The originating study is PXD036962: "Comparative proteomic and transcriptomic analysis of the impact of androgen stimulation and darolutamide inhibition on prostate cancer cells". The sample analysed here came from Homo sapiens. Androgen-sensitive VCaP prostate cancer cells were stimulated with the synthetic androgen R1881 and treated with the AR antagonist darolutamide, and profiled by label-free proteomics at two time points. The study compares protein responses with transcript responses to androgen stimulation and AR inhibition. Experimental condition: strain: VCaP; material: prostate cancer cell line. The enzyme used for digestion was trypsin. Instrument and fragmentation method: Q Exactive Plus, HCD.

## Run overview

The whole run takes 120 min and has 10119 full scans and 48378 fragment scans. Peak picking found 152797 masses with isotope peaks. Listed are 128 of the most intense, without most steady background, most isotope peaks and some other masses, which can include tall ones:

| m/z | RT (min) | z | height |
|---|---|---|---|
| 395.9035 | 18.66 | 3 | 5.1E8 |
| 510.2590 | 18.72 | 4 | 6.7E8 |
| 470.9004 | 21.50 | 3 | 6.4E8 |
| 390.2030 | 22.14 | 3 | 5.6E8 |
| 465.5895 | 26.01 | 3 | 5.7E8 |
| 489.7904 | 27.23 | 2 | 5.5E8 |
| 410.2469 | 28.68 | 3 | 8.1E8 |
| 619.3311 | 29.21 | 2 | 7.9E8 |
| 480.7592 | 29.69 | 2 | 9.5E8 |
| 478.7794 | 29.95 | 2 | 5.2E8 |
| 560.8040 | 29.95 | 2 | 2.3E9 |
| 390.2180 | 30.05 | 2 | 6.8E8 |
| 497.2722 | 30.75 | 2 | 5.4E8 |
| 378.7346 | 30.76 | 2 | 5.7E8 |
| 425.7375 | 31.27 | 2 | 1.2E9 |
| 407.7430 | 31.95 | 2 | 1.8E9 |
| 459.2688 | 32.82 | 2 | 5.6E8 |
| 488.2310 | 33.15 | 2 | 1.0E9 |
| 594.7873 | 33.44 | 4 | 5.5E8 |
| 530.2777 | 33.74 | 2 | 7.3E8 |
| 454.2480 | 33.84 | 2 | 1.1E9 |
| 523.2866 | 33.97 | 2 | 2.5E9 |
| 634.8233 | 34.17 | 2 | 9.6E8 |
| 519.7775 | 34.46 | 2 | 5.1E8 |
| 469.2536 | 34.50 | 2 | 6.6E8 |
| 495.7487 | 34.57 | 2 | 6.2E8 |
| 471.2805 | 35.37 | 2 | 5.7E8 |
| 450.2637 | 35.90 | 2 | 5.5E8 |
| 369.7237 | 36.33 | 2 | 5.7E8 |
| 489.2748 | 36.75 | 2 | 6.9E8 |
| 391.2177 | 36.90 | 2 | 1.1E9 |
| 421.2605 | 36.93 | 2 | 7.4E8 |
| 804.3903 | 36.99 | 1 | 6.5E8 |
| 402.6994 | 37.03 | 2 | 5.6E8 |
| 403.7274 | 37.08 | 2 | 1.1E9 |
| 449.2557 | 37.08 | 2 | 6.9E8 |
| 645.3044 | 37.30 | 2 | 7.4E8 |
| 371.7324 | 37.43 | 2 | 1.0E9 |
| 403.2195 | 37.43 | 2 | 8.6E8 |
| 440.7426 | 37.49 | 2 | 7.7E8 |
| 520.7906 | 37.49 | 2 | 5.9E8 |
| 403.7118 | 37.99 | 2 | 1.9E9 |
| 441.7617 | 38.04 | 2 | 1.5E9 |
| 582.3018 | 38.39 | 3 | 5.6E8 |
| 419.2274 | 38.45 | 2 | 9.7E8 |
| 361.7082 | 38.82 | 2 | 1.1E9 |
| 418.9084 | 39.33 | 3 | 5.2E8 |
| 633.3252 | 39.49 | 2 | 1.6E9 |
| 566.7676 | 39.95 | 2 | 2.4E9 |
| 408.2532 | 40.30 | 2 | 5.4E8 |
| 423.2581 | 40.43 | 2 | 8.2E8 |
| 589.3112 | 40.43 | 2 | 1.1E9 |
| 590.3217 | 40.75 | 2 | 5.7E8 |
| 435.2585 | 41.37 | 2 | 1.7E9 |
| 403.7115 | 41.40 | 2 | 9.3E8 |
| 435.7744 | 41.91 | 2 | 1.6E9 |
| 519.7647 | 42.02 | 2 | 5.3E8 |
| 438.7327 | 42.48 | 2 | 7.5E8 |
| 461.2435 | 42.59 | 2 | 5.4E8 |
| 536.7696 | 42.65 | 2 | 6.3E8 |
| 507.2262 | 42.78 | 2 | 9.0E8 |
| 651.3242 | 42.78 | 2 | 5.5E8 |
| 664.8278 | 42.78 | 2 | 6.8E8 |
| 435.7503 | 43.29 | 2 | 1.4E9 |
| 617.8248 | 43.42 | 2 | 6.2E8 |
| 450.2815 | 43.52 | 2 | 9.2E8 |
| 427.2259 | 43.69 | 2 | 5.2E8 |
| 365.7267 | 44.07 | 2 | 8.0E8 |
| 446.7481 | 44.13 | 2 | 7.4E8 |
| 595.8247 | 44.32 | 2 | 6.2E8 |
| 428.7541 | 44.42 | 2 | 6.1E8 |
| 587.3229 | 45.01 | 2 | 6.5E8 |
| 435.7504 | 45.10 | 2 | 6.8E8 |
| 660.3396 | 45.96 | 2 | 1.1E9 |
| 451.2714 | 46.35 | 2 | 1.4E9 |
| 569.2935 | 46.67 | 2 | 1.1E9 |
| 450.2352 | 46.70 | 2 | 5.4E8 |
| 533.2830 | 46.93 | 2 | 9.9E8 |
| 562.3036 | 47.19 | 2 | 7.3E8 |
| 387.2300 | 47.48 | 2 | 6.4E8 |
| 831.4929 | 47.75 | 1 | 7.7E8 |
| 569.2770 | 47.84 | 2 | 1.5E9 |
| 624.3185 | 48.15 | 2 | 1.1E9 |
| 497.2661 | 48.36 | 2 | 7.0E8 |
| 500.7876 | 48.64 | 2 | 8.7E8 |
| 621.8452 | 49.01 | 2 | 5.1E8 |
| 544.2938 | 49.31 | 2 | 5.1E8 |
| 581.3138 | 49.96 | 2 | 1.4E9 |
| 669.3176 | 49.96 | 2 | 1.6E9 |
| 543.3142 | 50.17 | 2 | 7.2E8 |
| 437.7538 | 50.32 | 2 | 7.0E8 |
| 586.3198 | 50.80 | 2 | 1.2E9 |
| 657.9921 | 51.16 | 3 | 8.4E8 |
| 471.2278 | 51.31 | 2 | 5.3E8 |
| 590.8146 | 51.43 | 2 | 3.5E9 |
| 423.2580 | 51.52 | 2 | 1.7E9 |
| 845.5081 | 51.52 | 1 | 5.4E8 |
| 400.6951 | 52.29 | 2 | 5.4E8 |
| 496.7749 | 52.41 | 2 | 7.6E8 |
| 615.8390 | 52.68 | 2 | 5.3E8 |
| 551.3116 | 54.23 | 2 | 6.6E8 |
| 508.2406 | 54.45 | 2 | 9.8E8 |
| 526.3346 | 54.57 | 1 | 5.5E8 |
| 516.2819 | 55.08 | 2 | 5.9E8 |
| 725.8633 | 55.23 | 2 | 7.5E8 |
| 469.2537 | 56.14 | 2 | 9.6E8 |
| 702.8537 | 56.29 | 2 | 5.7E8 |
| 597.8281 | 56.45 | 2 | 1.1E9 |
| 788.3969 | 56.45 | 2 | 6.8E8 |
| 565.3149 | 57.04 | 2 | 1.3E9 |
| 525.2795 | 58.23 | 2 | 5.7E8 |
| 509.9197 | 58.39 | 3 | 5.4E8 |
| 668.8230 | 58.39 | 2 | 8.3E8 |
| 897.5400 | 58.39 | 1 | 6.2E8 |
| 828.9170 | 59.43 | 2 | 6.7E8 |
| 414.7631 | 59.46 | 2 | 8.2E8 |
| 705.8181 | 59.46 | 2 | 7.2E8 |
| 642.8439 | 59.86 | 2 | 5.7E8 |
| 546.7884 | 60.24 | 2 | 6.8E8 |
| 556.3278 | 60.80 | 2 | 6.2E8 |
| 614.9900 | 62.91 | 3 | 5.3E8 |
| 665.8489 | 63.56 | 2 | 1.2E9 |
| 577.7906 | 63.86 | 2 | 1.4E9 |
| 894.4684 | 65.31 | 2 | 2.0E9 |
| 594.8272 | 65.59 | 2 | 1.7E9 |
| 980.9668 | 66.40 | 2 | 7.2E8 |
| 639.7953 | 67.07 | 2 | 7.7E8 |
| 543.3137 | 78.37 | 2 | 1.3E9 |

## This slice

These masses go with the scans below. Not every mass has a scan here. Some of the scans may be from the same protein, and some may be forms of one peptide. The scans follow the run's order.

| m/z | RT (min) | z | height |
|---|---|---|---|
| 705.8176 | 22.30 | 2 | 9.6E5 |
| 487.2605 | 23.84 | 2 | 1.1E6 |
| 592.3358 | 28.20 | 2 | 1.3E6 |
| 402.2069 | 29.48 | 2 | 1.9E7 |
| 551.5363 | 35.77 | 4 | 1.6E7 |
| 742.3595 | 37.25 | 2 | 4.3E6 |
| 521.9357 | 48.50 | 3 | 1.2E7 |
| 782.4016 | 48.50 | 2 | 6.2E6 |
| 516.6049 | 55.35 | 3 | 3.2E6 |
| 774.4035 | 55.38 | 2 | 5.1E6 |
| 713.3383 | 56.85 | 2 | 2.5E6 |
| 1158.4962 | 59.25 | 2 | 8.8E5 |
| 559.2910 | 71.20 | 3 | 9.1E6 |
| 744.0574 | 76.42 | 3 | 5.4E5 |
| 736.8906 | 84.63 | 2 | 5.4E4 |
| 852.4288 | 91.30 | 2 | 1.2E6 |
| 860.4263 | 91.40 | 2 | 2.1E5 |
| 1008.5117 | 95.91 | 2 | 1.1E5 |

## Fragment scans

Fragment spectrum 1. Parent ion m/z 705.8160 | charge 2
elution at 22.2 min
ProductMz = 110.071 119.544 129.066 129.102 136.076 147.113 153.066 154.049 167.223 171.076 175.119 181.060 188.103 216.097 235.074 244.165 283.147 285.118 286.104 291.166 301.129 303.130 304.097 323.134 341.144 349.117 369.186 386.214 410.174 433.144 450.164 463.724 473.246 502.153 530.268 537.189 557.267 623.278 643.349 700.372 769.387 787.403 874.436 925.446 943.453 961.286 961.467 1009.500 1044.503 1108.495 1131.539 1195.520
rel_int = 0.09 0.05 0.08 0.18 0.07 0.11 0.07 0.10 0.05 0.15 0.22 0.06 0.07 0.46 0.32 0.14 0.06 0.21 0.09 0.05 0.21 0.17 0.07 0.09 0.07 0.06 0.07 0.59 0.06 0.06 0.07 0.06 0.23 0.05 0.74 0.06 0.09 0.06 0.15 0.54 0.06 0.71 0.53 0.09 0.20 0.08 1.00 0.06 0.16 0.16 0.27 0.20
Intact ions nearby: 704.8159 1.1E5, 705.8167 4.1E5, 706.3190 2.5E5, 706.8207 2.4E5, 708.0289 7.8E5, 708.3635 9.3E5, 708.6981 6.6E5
Peak identities:
175.119 → y1
188.103 → a2
216.097 → b2
235.074 → internal-SM(+15.99)
285.118 → b3-H2O
286.104 → b3-NH3
303.130 → b3
349.117 → internal-NSM(+15.99)
369.186 → y3-NH3
386.214 → y3
450.164 → b4
473.246 → y4
530.268 → y5
643.349 → y6
700.372 → y7
769.387 → y8-H2O
787.403 → y8
874.436 → y9
943.453 → y10-H2O
961.467 → y10
1044.503 → y11-CH4SO
1108.495 → y11
1131.539 → y12-CH4SO
Best candidate: TNSM(+15.99)SSSGLGSPNR [0.99]
From: CCR4-NOT transcription complex subunit 2 (CNOT2, Q9NZN8)

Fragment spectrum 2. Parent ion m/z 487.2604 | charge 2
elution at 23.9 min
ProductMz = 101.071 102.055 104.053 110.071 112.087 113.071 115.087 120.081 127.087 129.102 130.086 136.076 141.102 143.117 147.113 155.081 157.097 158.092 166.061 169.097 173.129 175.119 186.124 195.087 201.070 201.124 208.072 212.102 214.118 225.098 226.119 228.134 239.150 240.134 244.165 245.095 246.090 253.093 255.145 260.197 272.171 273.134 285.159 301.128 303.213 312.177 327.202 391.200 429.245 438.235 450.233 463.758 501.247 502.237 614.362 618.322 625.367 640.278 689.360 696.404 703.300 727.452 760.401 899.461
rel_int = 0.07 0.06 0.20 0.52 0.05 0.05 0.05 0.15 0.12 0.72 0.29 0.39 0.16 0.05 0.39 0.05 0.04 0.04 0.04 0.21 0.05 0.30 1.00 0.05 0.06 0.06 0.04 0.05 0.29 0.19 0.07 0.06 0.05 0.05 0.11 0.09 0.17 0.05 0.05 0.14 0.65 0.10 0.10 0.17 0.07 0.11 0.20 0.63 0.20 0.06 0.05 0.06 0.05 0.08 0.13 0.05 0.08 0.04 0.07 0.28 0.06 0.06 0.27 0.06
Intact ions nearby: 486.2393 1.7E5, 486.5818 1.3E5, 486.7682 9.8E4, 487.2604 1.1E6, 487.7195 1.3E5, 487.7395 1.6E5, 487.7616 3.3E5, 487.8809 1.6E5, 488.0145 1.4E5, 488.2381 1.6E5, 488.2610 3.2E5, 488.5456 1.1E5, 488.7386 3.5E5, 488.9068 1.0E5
Peak identities:
101.071 → imm. Q
104.053 → imm. M
129.102 → y1-H2O
130.086 → y1-NH3
147.113 → y1
186.124 → a2
214.118 → b2
285.159 → b3
327.202 → y3-CH4SO
391.200 → y3
438.235 → b5-NH3
501.247 → y4-H2O
502.237 → y4-NH3
618.322 → y5
625.367 → y6-CH4SO
689.360 → y6
696.404 → y7-CH4SO
760.401 → y7
Best candidate: NVAAVQPM(+15.99)K [0.99]
From: Ribosome quality control complex subunit NEMF (NEMF, O60524)

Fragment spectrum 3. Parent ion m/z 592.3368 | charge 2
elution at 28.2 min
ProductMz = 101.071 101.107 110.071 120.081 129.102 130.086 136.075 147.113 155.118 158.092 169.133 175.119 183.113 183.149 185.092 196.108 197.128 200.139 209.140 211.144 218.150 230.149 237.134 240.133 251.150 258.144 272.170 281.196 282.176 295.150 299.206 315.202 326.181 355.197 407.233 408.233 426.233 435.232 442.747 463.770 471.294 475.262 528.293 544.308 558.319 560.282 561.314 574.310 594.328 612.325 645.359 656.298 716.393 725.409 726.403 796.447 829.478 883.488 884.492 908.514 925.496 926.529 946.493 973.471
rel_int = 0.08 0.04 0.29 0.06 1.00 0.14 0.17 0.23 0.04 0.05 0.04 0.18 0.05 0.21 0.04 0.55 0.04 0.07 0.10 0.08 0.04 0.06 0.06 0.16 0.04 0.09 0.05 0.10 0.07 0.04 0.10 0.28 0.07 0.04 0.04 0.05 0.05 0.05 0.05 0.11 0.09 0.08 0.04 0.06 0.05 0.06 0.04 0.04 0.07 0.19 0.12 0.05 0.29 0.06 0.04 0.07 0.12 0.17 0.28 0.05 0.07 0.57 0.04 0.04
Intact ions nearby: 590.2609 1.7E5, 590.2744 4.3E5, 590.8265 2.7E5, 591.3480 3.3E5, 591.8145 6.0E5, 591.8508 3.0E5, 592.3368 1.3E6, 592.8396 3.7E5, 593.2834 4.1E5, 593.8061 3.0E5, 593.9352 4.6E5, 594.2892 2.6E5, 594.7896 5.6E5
Peak identities:
101.071 → imm. Q
101.107 → imm. K
129.102 → y1-H2O
130.086 → y1-NH3
147.113 → y1
200.139 → y2-H2O
218.150 → y2
230.149 → a2
240.133 → b2-H2O
258.144 → b2
315.202 → y3
355.197 → b3
426.233 → y4-NH3
463.770 → y9++
544.308 → y5
645.359 → y6
716.393 → y7
829.478 → y8
908.514 → y9-H2O
926.529 → y9
Best candidate: (+27.99)-TKPLATTQPAK [0.85]
From: Microtubule-associated protein 4 (MAP4, P27816)

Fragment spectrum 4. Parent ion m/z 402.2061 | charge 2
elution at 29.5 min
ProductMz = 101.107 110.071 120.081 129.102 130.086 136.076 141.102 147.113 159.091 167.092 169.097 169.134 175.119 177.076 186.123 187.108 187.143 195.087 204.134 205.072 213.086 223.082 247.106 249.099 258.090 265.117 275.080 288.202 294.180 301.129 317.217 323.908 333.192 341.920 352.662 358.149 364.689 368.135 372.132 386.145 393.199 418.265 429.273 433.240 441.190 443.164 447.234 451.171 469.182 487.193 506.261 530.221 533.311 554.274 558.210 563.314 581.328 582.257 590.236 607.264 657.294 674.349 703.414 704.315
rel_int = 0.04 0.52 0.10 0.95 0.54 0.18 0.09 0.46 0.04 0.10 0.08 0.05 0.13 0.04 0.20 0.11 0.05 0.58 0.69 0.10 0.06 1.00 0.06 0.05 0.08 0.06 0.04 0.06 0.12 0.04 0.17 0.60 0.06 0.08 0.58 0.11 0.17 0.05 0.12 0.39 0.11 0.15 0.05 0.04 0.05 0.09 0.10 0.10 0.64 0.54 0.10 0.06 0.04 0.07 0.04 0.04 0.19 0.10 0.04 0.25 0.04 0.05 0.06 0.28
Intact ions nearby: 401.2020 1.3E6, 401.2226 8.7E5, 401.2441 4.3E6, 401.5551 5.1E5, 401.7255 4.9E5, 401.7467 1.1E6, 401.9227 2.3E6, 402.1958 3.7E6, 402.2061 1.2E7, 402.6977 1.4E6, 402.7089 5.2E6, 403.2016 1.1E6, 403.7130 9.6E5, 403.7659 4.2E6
Peak identities:
101.107 → imm. K
110.071 → imm. H
129.102 → y1-H2O
130.086 → y1-NH3
136.076 → imm. Y
147.113 → y1
186.123 → y2-H2O
187.108 → y2-NH3
195.087 → a2
204.134 → y2
205.072 → b2-H2O
223.082 → b2
247.106 → internal-YT-H2O
265.117 → internal-YT
301.129 → internal-HY
317.217 → y3
358.149 → a3
368.135 → b3-H2O
386.145 → b3
393.199 → prec-H2O++
418.265 → y4
469.182 → b4-H2O
487.193 → b4
563.314 → y5-H2O
581.328 → y5
657.294 → b6
Best candidate: (+27.99)-GHYTIGK [0.90]
From: Tubulin alpha-1B chain (TUBA1B, P68363) (or a close relative)

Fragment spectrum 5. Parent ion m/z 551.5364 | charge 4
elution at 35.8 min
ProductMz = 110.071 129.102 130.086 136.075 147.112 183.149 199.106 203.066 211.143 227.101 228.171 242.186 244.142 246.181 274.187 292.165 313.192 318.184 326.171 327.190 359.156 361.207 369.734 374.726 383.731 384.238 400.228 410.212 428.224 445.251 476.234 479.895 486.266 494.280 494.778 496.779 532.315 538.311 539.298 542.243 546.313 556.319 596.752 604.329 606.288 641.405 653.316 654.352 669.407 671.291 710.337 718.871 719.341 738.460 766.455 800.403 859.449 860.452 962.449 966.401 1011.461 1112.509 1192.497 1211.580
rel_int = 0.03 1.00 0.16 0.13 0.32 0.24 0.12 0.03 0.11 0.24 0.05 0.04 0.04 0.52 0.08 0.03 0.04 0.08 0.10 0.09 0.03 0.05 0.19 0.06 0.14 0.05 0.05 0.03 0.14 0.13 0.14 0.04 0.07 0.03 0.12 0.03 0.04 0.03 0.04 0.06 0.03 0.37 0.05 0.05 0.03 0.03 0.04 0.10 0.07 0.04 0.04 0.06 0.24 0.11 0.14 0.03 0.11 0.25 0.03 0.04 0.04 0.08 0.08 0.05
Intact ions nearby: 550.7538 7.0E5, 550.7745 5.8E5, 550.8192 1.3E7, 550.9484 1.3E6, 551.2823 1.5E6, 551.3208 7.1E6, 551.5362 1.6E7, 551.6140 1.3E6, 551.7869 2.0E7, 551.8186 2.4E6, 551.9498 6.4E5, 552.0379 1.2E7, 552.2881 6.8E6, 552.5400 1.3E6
Peak identities:
129.102 → y1-H2O
130.086 → y1-NH3
136.075 → imm. Y
147.112 → y1
183.149 → internal-PL-CO
199.106 → internal-PE-CO
211.143 → internal-PL
227.101 → internal-PE
228.171 → y2-H2O
244.142 → b2
246.181 → y2
292.165 → internal-YK
318.184 → b6-H2O++
326.171 → internal-PEV
327.190 → b6++
359.156 → internal-KN(+0.98)D
361.207 → y3
374.726 → b7-H2O++
383.731 → b7++
400.228 → a4
410.212 → b4-H2O
428.224 → b4
476.234 → y4
479.895 → y12+++
496.779 → b9++
538.311 → b5-H2O
539.298 → b5-NH3
542.243 → internal-PEVTD
546.313 → b10++
556.319 → b5
604.329 → y5
606.288 → y10++
653.316 → b17+++
654.352 → b12++
671.291 → internal-PEVTDE
710.337 → y12-H2O++
718.871 → b13++
719.341 → y12++
738.460 → a7
766.455 → b7
800.403 → b14++
1011.461 → y8
1112.509 → y9
1211.580 → y10
Best candidate: RSPSKPLPEVTDEYKN(+0.98)DVK [0.99]
From: Lupus La protein (SSB, P05455)

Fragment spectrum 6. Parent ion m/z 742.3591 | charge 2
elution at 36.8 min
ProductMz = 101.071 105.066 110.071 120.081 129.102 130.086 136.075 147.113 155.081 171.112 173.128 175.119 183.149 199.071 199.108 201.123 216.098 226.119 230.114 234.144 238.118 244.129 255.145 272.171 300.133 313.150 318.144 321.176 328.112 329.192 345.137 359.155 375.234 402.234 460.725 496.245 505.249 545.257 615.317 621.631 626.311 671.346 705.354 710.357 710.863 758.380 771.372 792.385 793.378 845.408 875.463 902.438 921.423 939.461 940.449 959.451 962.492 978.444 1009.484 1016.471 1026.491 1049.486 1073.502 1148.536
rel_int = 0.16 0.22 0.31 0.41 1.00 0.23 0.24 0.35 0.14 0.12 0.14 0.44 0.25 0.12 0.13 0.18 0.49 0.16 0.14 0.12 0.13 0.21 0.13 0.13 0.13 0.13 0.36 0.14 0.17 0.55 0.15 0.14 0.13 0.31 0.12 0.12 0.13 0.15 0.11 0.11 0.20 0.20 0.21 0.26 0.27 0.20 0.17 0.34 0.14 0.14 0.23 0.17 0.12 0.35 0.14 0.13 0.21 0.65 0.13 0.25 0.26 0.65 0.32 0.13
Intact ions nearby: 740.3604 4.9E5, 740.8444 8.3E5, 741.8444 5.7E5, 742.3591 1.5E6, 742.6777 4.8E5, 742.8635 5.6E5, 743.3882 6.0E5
Peak identities:
101.071 → imm. Q
120.081 → imm. F
129.102 → y1-H2O
130.086 → y1-NH3
147.113 → y1
226.119 → b2-H2O
234.144 → y2
244.129 → b2
321.176 → y3
359.155 → b3
545.257 → b5
710.357 → prec-CH4SO++
710.863 → prec-CH4SO++ isotope
875.463 → y8-CH4SO
939.461 → y8
962.492 → y9-CH4SO
1016.471 → b9
1026.491 → y9
Best candidate: KDDVSPVM(+15.99)QFSSK [0.99]
From: Protein-associating with the carboxyl-terminal domain of ezrin (SCYL3, Q8IZE3)

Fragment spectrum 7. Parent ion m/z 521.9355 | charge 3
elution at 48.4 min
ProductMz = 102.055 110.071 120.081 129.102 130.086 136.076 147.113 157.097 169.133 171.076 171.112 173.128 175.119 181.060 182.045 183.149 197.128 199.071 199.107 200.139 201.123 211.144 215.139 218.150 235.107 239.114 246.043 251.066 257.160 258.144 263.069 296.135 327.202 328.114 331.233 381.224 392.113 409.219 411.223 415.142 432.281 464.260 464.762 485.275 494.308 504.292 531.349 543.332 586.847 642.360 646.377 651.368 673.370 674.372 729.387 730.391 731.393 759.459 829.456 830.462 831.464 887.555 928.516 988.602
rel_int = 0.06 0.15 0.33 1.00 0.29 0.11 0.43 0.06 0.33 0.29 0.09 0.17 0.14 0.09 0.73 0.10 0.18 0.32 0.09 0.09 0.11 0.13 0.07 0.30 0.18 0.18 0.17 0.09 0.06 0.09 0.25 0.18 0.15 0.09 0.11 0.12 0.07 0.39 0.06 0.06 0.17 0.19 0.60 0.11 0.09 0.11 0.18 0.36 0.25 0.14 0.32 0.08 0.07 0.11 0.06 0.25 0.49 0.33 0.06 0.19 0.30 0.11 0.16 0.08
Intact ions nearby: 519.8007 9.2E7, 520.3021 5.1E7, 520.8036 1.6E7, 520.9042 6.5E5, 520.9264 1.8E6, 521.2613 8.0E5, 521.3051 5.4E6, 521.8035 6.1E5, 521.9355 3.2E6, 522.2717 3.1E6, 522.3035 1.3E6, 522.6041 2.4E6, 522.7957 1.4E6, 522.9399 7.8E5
Peak identities:
102.055 → imm. E
129.102 → y1-H2O
130.086 → y1-NH3
147.113 → y1
199.071 → b2-CH4SO
200.139 → y2-H2O
201.123 → y2-NH3
218.150 → y2
263.069 → b2
327.202 → internal-PTK
328.114 → b3-CH4SO
331.233 → y3
392.113 → b3
415.142 → b4-CH4SO
432.281 → y4
531.349 → y5
543.332 → y10++
586.847 → y11++
642.360 → y12-H2O++
646.377 → y6
651.368 → y12++
759.459 → y7
887.555 → y8
988.602 → y9
Best candidate: DM(+15.99)ESPTKLDVTLAK [0.99]
From: Microtubule-associated protein 4 (MAP4, P27816)

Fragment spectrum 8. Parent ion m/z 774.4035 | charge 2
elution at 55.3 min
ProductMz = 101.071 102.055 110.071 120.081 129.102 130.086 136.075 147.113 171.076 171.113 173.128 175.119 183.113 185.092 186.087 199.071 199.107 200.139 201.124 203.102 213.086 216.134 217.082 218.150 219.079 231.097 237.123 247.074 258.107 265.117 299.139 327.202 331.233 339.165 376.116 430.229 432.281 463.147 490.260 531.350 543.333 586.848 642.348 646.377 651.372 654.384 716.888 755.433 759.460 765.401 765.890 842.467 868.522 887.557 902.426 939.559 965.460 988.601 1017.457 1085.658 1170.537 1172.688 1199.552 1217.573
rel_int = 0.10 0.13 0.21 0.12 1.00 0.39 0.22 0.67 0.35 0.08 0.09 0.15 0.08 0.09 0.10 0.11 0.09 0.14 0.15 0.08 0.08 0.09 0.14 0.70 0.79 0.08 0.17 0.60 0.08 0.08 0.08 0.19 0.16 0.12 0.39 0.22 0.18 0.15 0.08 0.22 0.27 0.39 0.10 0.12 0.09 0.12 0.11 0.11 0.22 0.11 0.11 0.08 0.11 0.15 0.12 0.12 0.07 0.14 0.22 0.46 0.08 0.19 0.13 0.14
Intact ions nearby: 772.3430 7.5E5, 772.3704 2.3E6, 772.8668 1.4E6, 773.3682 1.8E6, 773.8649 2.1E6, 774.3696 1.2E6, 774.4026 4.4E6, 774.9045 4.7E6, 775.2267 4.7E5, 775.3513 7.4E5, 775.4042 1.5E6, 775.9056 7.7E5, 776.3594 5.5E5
Against scan 7, this peptide measures about 15.99 Da lighter. The peaks in common include scan 7's y5, y6, y7, y8, y9, y10++, y11++ and y12++. Moved by the same mass: that scan's b2 to 247.074, b3 to 376.116.
Peak identities:
102.055 → imm. E
129.102 → y1-H2O
130.086 → y1-NH3
147.113 → y1
171.113 → internal-PT-CO
185.092 → internal-SP
199.071 → internal-ES-H2O
199.107 → internal-PT
200.139 → y2-H2O
201.124 → y2-NH3
217.082 → internal-ES
218.150 → y2
219.079 → a2
247.074 → b2
327.202 → internal-PTK
331.233 → y3
376.116 → b3
432.281 → y4
463.147 → b4
531.350 → y5
543.333 → y10++
586.848 → y11++
646.377 → y6
651.372 → y12++
654.384 → internal-PTKLDV
716.888 → y13++
759.460 → y7
765.401 → prec-H2O++
765.890 → prec-NH3++
887.557 → y8
902.426 → b8
988.601 → y9
1017.457 → b9
1085.658 → y10
1172.688 → y11
1199.552 → b11-H2O
1217.573 → b11
Best candidate: DMESPTKLDVTLAK [0.99]
From: Microtubule-associated protein 4 (MAP4, P27816)

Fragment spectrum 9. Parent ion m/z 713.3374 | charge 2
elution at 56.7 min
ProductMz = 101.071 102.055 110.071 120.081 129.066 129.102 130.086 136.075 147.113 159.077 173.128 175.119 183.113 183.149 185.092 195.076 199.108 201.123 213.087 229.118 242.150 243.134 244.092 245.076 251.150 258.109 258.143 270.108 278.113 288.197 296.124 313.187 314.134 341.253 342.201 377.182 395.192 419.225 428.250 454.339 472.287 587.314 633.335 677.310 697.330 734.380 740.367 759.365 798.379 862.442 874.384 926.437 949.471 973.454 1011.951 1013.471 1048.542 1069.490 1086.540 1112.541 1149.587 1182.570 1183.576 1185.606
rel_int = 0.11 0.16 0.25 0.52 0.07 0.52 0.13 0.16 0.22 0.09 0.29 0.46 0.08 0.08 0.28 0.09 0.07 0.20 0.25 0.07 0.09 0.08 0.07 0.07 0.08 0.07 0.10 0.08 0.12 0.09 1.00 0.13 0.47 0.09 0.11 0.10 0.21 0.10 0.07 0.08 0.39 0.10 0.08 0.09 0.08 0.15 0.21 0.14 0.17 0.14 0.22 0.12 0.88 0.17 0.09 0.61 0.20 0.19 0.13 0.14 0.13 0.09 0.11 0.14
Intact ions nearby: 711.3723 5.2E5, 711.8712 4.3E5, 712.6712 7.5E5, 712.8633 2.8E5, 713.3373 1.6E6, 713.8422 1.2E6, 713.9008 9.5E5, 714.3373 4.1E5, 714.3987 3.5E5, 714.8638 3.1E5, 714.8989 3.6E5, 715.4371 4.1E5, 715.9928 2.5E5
Peak identities:
101.071 → imm. Q
120.081 → imm. F
175.119 → y1
185.092 → a2
195.076 → b2-H2O
213.087 → b2
296.124 → b3-H2O
314.134 → b3
377.182 → internal-QTF
395.192 → b4-H2O
633.335 → y5-CH4SO
697.330 → y5
734.380 → y6-CH4SO
798.379 → y6
862.442 → y7-CH4SO
926.437 → y7
949.471 → y8-CH4SO
1013.471 → y8
1048.542 → y9-CH4SO
1112.541 → y9
1149.587 → y10-CH4SO
Best candidate: DPTVSQTFM(+15.99)LDR [0.99]
From: General transcription factor 3C polypeptide 4 (GTF3C4, Q9UKN8)

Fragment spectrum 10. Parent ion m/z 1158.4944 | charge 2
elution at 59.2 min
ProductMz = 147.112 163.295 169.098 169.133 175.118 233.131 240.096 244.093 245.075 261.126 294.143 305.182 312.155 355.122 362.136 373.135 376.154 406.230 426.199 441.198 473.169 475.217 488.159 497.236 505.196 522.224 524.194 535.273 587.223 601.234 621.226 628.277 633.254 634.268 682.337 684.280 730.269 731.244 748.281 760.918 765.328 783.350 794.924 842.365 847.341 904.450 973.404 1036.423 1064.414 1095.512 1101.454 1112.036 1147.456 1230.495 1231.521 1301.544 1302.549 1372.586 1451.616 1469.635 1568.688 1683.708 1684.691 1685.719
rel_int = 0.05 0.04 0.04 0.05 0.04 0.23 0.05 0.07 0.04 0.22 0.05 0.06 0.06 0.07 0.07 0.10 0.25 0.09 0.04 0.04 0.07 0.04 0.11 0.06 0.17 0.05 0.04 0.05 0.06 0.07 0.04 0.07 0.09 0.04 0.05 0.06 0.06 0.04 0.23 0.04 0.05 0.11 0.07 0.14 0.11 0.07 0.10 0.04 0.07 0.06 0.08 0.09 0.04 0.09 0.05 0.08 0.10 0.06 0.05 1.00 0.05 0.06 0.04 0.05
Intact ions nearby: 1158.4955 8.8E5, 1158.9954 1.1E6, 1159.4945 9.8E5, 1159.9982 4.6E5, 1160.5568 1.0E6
Peak identities:
147.112 → y1
169.098 → internal-PA
233.131 → a2
244.093 → internal-QD
245.075 → internal-DE
261.126 → b2
305.182 → y3
312.155 → b3-CH4SO
355.122 → internal-DEQ-H2O
373.135 → internal-DEQ
376.154 → b3
406.230 → y4
441.198 → b4-CH4SO
488.159 → internal-DEQD
497.236 → internal-PAAEQ
505.196 → b4
535.273 → y5
628.277 → internal-PAAEQM
633.254 → b5
682.337 → y6
684.280 → b6-CH4SO
730.269 → b6-H2O
731.244 → b6-NH3
748.281 → b6
783.350 → b7-CH4SO
842.365 → y7
847.341 → b7
973.404 → y8
1101.454 → y9
1230.495 → y10
1301.544 → y11
1302.549 → y11 isotope
1372.586 → y12
1451.616 → y13-H2O
1469.635 → y13
1568.688 → y14
1683.708 → y15
Best candidate: M(+15.99)LDEQDVPAAEQMC(+57.02)FETSAK [0.99]
From: Ras-related protein Rab-20 (RAB20, Q9NX57)

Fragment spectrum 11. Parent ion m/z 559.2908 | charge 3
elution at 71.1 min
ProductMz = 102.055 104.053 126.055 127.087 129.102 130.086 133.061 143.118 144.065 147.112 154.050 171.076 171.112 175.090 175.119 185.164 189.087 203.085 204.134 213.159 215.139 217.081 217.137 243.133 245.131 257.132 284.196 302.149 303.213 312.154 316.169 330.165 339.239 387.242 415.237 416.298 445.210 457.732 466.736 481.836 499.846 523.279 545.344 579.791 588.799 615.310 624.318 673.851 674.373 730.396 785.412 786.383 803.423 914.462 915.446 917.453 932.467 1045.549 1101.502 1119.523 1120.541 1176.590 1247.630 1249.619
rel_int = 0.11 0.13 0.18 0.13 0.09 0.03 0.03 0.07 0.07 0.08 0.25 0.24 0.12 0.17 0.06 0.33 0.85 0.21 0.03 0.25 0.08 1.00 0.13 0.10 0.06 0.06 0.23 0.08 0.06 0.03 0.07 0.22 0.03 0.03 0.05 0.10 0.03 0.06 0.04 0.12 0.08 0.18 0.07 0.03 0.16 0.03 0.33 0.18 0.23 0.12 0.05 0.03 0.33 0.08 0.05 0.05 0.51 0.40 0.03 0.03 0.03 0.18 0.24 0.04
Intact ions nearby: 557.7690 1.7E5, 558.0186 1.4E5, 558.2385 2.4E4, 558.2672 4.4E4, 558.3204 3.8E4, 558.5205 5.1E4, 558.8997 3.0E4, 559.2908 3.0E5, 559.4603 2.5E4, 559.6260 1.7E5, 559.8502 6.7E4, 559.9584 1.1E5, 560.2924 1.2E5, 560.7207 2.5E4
Peak identities:
102.055 → imm. E
104.053 → imm. M
129.102 → y1-H2O
130.086 → y1-NH3
143.118 → internal-VA-CO
147.112 → y1
171.112 → internal-VA
175.090 → internal-AM-CO
185.164 → internal-LV-CO
189.087 → a2
203.085 → internal-AM
213.159 → internal-LV
215.139 → internal-EL-CO
217.081 → b2
217.137 → internal-ML-CO
243.133 → internal-EL
245.131 → internal-ML
284.196 → internal-LVA
303.213 → y2
312.154 → b3-H2O
316.169 → internal-AML
330.165 → b3
415.237 → internal-LVAM
416.298 → y3
445.210 → internal-AMLE
457.732 → y7-H2O++
466.736 → y7++
523.279 → y8++
545.344 → y4
579.791 → y9-H2O++
588.799 → y9++
615.310 → y10-H2O++
624.318 → y10++
673.851 → y11++
730.396 → y12++
785.412 → y6-H2O
803.423 → y6
914.462 → y7-H2O
915.446 → y7-NH3
932.467 → y7
1045.549 → y8
1176.590 → y9
1247.630 → y10
Best candidate: SELVAMLEEEELRK [0.99]
From: ADP-ribosylation factor-like protein 1 (ARL1, P40616)

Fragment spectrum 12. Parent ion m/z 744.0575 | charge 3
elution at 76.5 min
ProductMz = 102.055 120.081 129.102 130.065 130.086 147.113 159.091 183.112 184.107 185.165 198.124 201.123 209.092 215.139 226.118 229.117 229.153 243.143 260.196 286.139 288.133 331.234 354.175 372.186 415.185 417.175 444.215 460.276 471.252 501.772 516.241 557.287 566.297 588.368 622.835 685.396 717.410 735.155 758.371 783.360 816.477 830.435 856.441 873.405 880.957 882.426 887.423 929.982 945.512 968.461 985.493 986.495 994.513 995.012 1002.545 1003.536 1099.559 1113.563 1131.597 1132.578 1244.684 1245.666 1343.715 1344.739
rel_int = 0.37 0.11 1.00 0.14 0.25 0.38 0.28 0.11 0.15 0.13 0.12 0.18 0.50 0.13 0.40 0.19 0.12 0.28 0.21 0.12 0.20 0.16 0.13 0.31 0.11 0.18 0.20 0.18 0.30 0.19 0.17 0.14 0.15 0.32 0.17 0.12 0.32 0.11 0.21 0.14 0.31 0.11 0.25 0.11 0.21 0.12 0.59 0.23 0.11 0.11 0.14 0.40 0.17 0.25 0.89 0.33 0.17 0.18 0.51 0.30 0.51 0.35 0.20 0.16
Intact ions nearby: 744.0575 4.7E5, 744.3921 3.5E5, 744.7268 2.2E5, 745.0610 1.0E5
Peak identities:
102.055 → imm. E
129.102 → y1-H2O
130.086 → y1-NH3
147.113 → y1
159.091 → imm. W
183.112 → internal-VT-H2O
201.123 → internal-VT
226.118 → b2-NH3
229.117 → internal-EV
243.143 → b2
260.196 → y2
286.139 → internal-GEV
288.133 → internal-TW
331.234 → y3
354.175 → b3-H2O
372.186 → b3
417.175 → internal-TWE
444.215 → b7++
460.276 → y4
471.252 → b4
501.772 → y9++
516.241 → internal-EVTW
557.287 → y10-H2O++
566.297 → y10++
588.368 → y5
622.835 → y11++
717.410 → y6
758.371 → b6
816.477 → y7
887.423 → b7
929.982 → y16++
945.512 → y8
968.461 → b8-H2O
985.493 → y17-H2O++
986.495 → b8
994.513 → y17++
995.012 → y17++ isotope
1002.545 → y9
1099.559 → b9
1113.563 → y10-H2O
1131.597 → y10
1244.684 → y11
1343.715 → y12
Best candidate: NKEVTWEVLEGEVEKEALK [0.99]
From: Lupus La protein (SSB, P05455)

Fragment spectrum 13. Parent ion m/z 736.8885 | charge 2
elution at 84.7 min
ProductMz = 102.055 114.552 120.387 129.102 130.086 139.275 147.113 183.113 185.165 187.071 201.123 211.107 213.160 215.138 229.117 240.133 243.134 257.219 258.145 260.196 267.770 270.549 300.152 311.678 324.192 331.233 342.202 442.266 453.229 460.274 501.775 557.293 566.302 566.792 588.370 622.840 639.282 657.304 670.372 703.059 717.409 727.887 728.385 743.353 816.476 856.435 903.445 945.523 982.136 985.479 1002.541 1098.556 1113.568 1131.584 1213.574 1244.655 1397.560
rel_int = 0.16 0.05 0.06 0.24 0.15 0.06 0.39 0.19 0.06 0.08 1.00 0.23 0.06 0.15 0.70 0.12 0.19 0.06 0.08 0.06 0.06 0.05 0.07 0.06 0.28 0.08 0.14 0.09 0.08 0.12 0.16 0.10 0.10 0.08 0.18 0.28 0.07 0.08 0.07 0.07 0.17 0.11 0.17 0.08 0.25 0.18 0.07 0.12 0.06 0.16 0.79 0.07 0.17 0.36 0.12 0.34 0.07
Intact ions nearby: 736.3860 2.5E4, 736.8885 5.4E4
Relative to scan 12, the neutral mass is about 757.39 Da lighter. Recurring here: scan 12's y6, y7, y8, y9, y9++, y10, y10++ and y11++.
Peak identities:
102.055 → a1
129.102 → y1-H2O
130.086 → y1-NH3
147.113 → y1
185.165 → internal-VL-CO
187.071 → internal-EG
201.123 → a2
211.107 → b2-H2O
213.160 → internal-VL
215.138 → internal-LE-CO
229.117 → b2
240.133 → internal-EK-H2O
243.134 → internal-LE
258.145 → internal-EK
260.196 → y2
300.152 → internal-LEG
324.192 → b3-H2O
331.233 → y3
342.202 → b3
442.266 → y4-H2O
453.229 → b4-H2O
460.274 → y4
501.775 → y9++
557.293 → y10-H2O++
566.302 → y10++
588.370 → y5
622.840 → y11++
657.304 → b6
717.409 → y6
727.887 → prec-H2O++
728.385 → prec-NH3++
816.476 → y7
945.523 → y8
1002.541 → y9
1113.568 → y10-H2O
1131.584 → y10
1213.574 → b11
1244.655 → y11
Best candidate: EVLEGEVEKEALK [0.90]
From: Lupus La protein (SSB, P05455)

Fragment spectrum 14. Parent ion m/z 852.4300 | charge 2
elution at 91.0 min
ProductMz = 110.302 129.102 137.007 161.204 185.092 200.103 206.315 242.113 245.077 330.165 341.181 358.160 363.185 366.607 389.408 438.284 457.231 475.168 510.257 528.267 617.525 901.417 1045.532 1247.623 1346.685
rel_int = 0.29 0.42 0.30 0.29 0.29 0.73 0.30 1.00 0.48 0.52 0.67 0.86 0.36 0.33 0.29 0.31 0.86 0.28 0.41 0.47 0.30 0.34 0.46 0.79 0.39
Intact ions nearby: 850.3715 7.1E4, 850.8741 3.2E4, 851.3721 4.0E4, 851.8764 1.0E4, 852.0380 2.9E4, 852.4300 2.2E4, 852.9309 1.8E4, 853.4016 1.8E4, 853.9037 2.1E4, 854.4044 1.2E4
Peak identities:
129.102 → y1-H2O
245.077 → b2
330.165 → a3
358.160 → b3
457.231 → b4
510.257 → b5-H2O
528.267 → b5
901.417 → b8
1045.532 → y8
1247.623 → y10
1346.685 → y11
Best candidate: (+27.99)-SELVAMLEEEELRK [0.35]
From: ADP-ribosylation factor-like protein 1 (ARL1, P40616), if the peptide is right

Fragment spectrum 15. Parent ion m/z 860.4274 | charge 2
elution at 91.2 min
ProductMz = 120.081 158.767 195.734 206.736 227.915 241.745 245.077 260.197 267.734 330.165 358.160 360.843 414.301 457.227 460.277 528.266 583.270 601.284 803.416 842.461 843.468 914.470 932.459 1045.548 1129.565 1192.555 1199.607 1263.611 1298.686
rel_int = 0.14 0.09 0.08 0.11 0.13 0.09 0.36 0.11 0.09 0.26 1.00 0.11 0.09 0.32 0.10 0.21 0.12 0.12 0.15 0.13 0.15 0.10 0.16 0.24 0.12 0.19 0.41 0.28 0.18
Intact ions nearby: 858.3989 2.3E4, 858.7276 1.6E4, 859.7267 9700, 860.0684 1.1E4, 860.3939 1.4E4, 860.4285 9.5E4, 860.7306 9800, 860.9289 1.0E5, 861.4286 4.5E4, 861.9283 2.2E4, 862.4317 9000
Relative to scan 11, the neutral mass is about 43.99 Da heavier. Recurring here: scan 11's y6, y7 and y8.
Peak identities:
245.077 → b2
330.165 → a3
358.160 → b3
457.227 → b4
528.266 → b5
803.416 → y6
914.470 → y7-H2O
932.459 → y7
1045.548 → y8
1263.611 → y10
1298.686 → y11-CH4SO
Best candidate: (+27.99)-SELVAM(+15.99)LEEEELRK [0.85]
From: ADP-ribosylation factor-like protein 1 (ARL1, P40616)

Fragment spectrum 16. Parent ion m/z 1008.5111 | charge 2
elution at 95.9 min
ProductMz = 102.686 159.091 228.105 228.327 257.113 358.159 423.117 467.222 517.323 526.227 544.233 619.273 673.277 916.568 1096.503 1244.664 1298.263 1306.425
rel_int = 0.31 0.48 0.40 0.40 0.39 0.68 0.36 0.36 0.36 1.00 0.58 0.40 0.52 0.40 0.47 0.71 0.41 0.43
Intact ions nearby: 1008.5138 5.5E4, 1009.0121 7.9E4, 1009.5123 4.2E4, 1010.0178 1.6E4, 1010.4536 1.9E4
Peak identities:
159.091 → imm. W
257.113 → b2
358.159 → b3
526.227 → b4-H2O
544.233 → b4
673.277 → b5
1244.664 → y11
Best candidate: (+27.99)-EVTWEVLEGEVEKEALK [0.40]
From: Lupus La protein (SSB, P05455), if the peptide is right

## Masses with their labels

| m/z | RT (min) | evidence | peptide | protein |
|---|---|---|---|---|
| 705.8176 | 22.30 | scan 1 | TNSM(+15.99)SSSGLGSPNR | CNOT2 |
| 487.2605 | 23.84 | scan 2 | NVAAVQPM(+15.99)K | NEMF |
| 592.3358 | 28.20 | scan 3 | (+27.99)-TKPLATTQPAK | MAP4 |
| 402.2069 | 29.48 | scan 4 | (+27.99)-GHYTIGK | TUBA1B (or a close relative) |
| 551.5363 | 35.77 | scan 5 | RSPSKPLPEVTDEYKN(+0.98)DVK | SSB |
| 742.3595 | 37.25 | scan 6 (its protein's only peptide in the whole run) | KDDVSPVM(+15.99)QFSSK | SCYL3 (rests on one peptide) |
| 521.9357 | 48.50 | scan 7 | DM(+15.99)ESPTKLDVTLAK | MAP4 |
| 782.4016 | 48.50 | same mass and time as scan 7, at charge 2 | DM(+15.99)ESPTKLDVTLAK | MAP4 |
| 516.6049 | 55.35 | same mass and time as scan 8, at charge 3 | DMESPTKLDVTLAK | MAP4 |
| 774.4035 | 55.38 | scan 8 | DMESPTKLDVTLAK | MAP4 |
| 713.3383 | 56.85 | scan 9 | DPTVSQTFM(+15.99)LDR | GTF3C4 |
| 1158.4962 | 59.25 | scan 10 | M(+15.99)LDEQDVPAAEQMC(+57.02)FETSAK | RAB20 |
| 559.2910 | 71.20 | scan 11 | SELVAMLEEEELRK | ARL1 |
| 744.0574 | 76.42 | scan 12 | NKEVTWEVLEGEVEKEALK | SSB |
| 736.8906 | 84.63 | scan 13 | EVLEGEVEKEALK | SSB |
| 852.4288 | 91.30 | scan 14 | (+27.99)-SELVAMLEEEELRK (only a guess) | ARL1, if the peptide is right |
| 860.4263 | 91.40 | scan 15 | (+27.99)-SELVAM(+15.99)LEEEELRK | ARL1 |
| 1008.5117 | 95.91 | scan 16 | (+27.99)-EVTWEVLEGEVEKEALK (only a guess) | SSB, if the peptide is right |

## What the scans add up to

- Scans 3, 7 and 8: 2 peptides of Microtubule-associated protein 4 (MAP4, P27816). These scans cover residues 277-290 and 701-711 of its 1152 residues.
- Scans 5, 12 and 13: 3 peptides of Lupus La protein (SSB, P05455). These scans cover residues 91-109 and 298-316 of its 408 residues. Scan 16 may belong here too.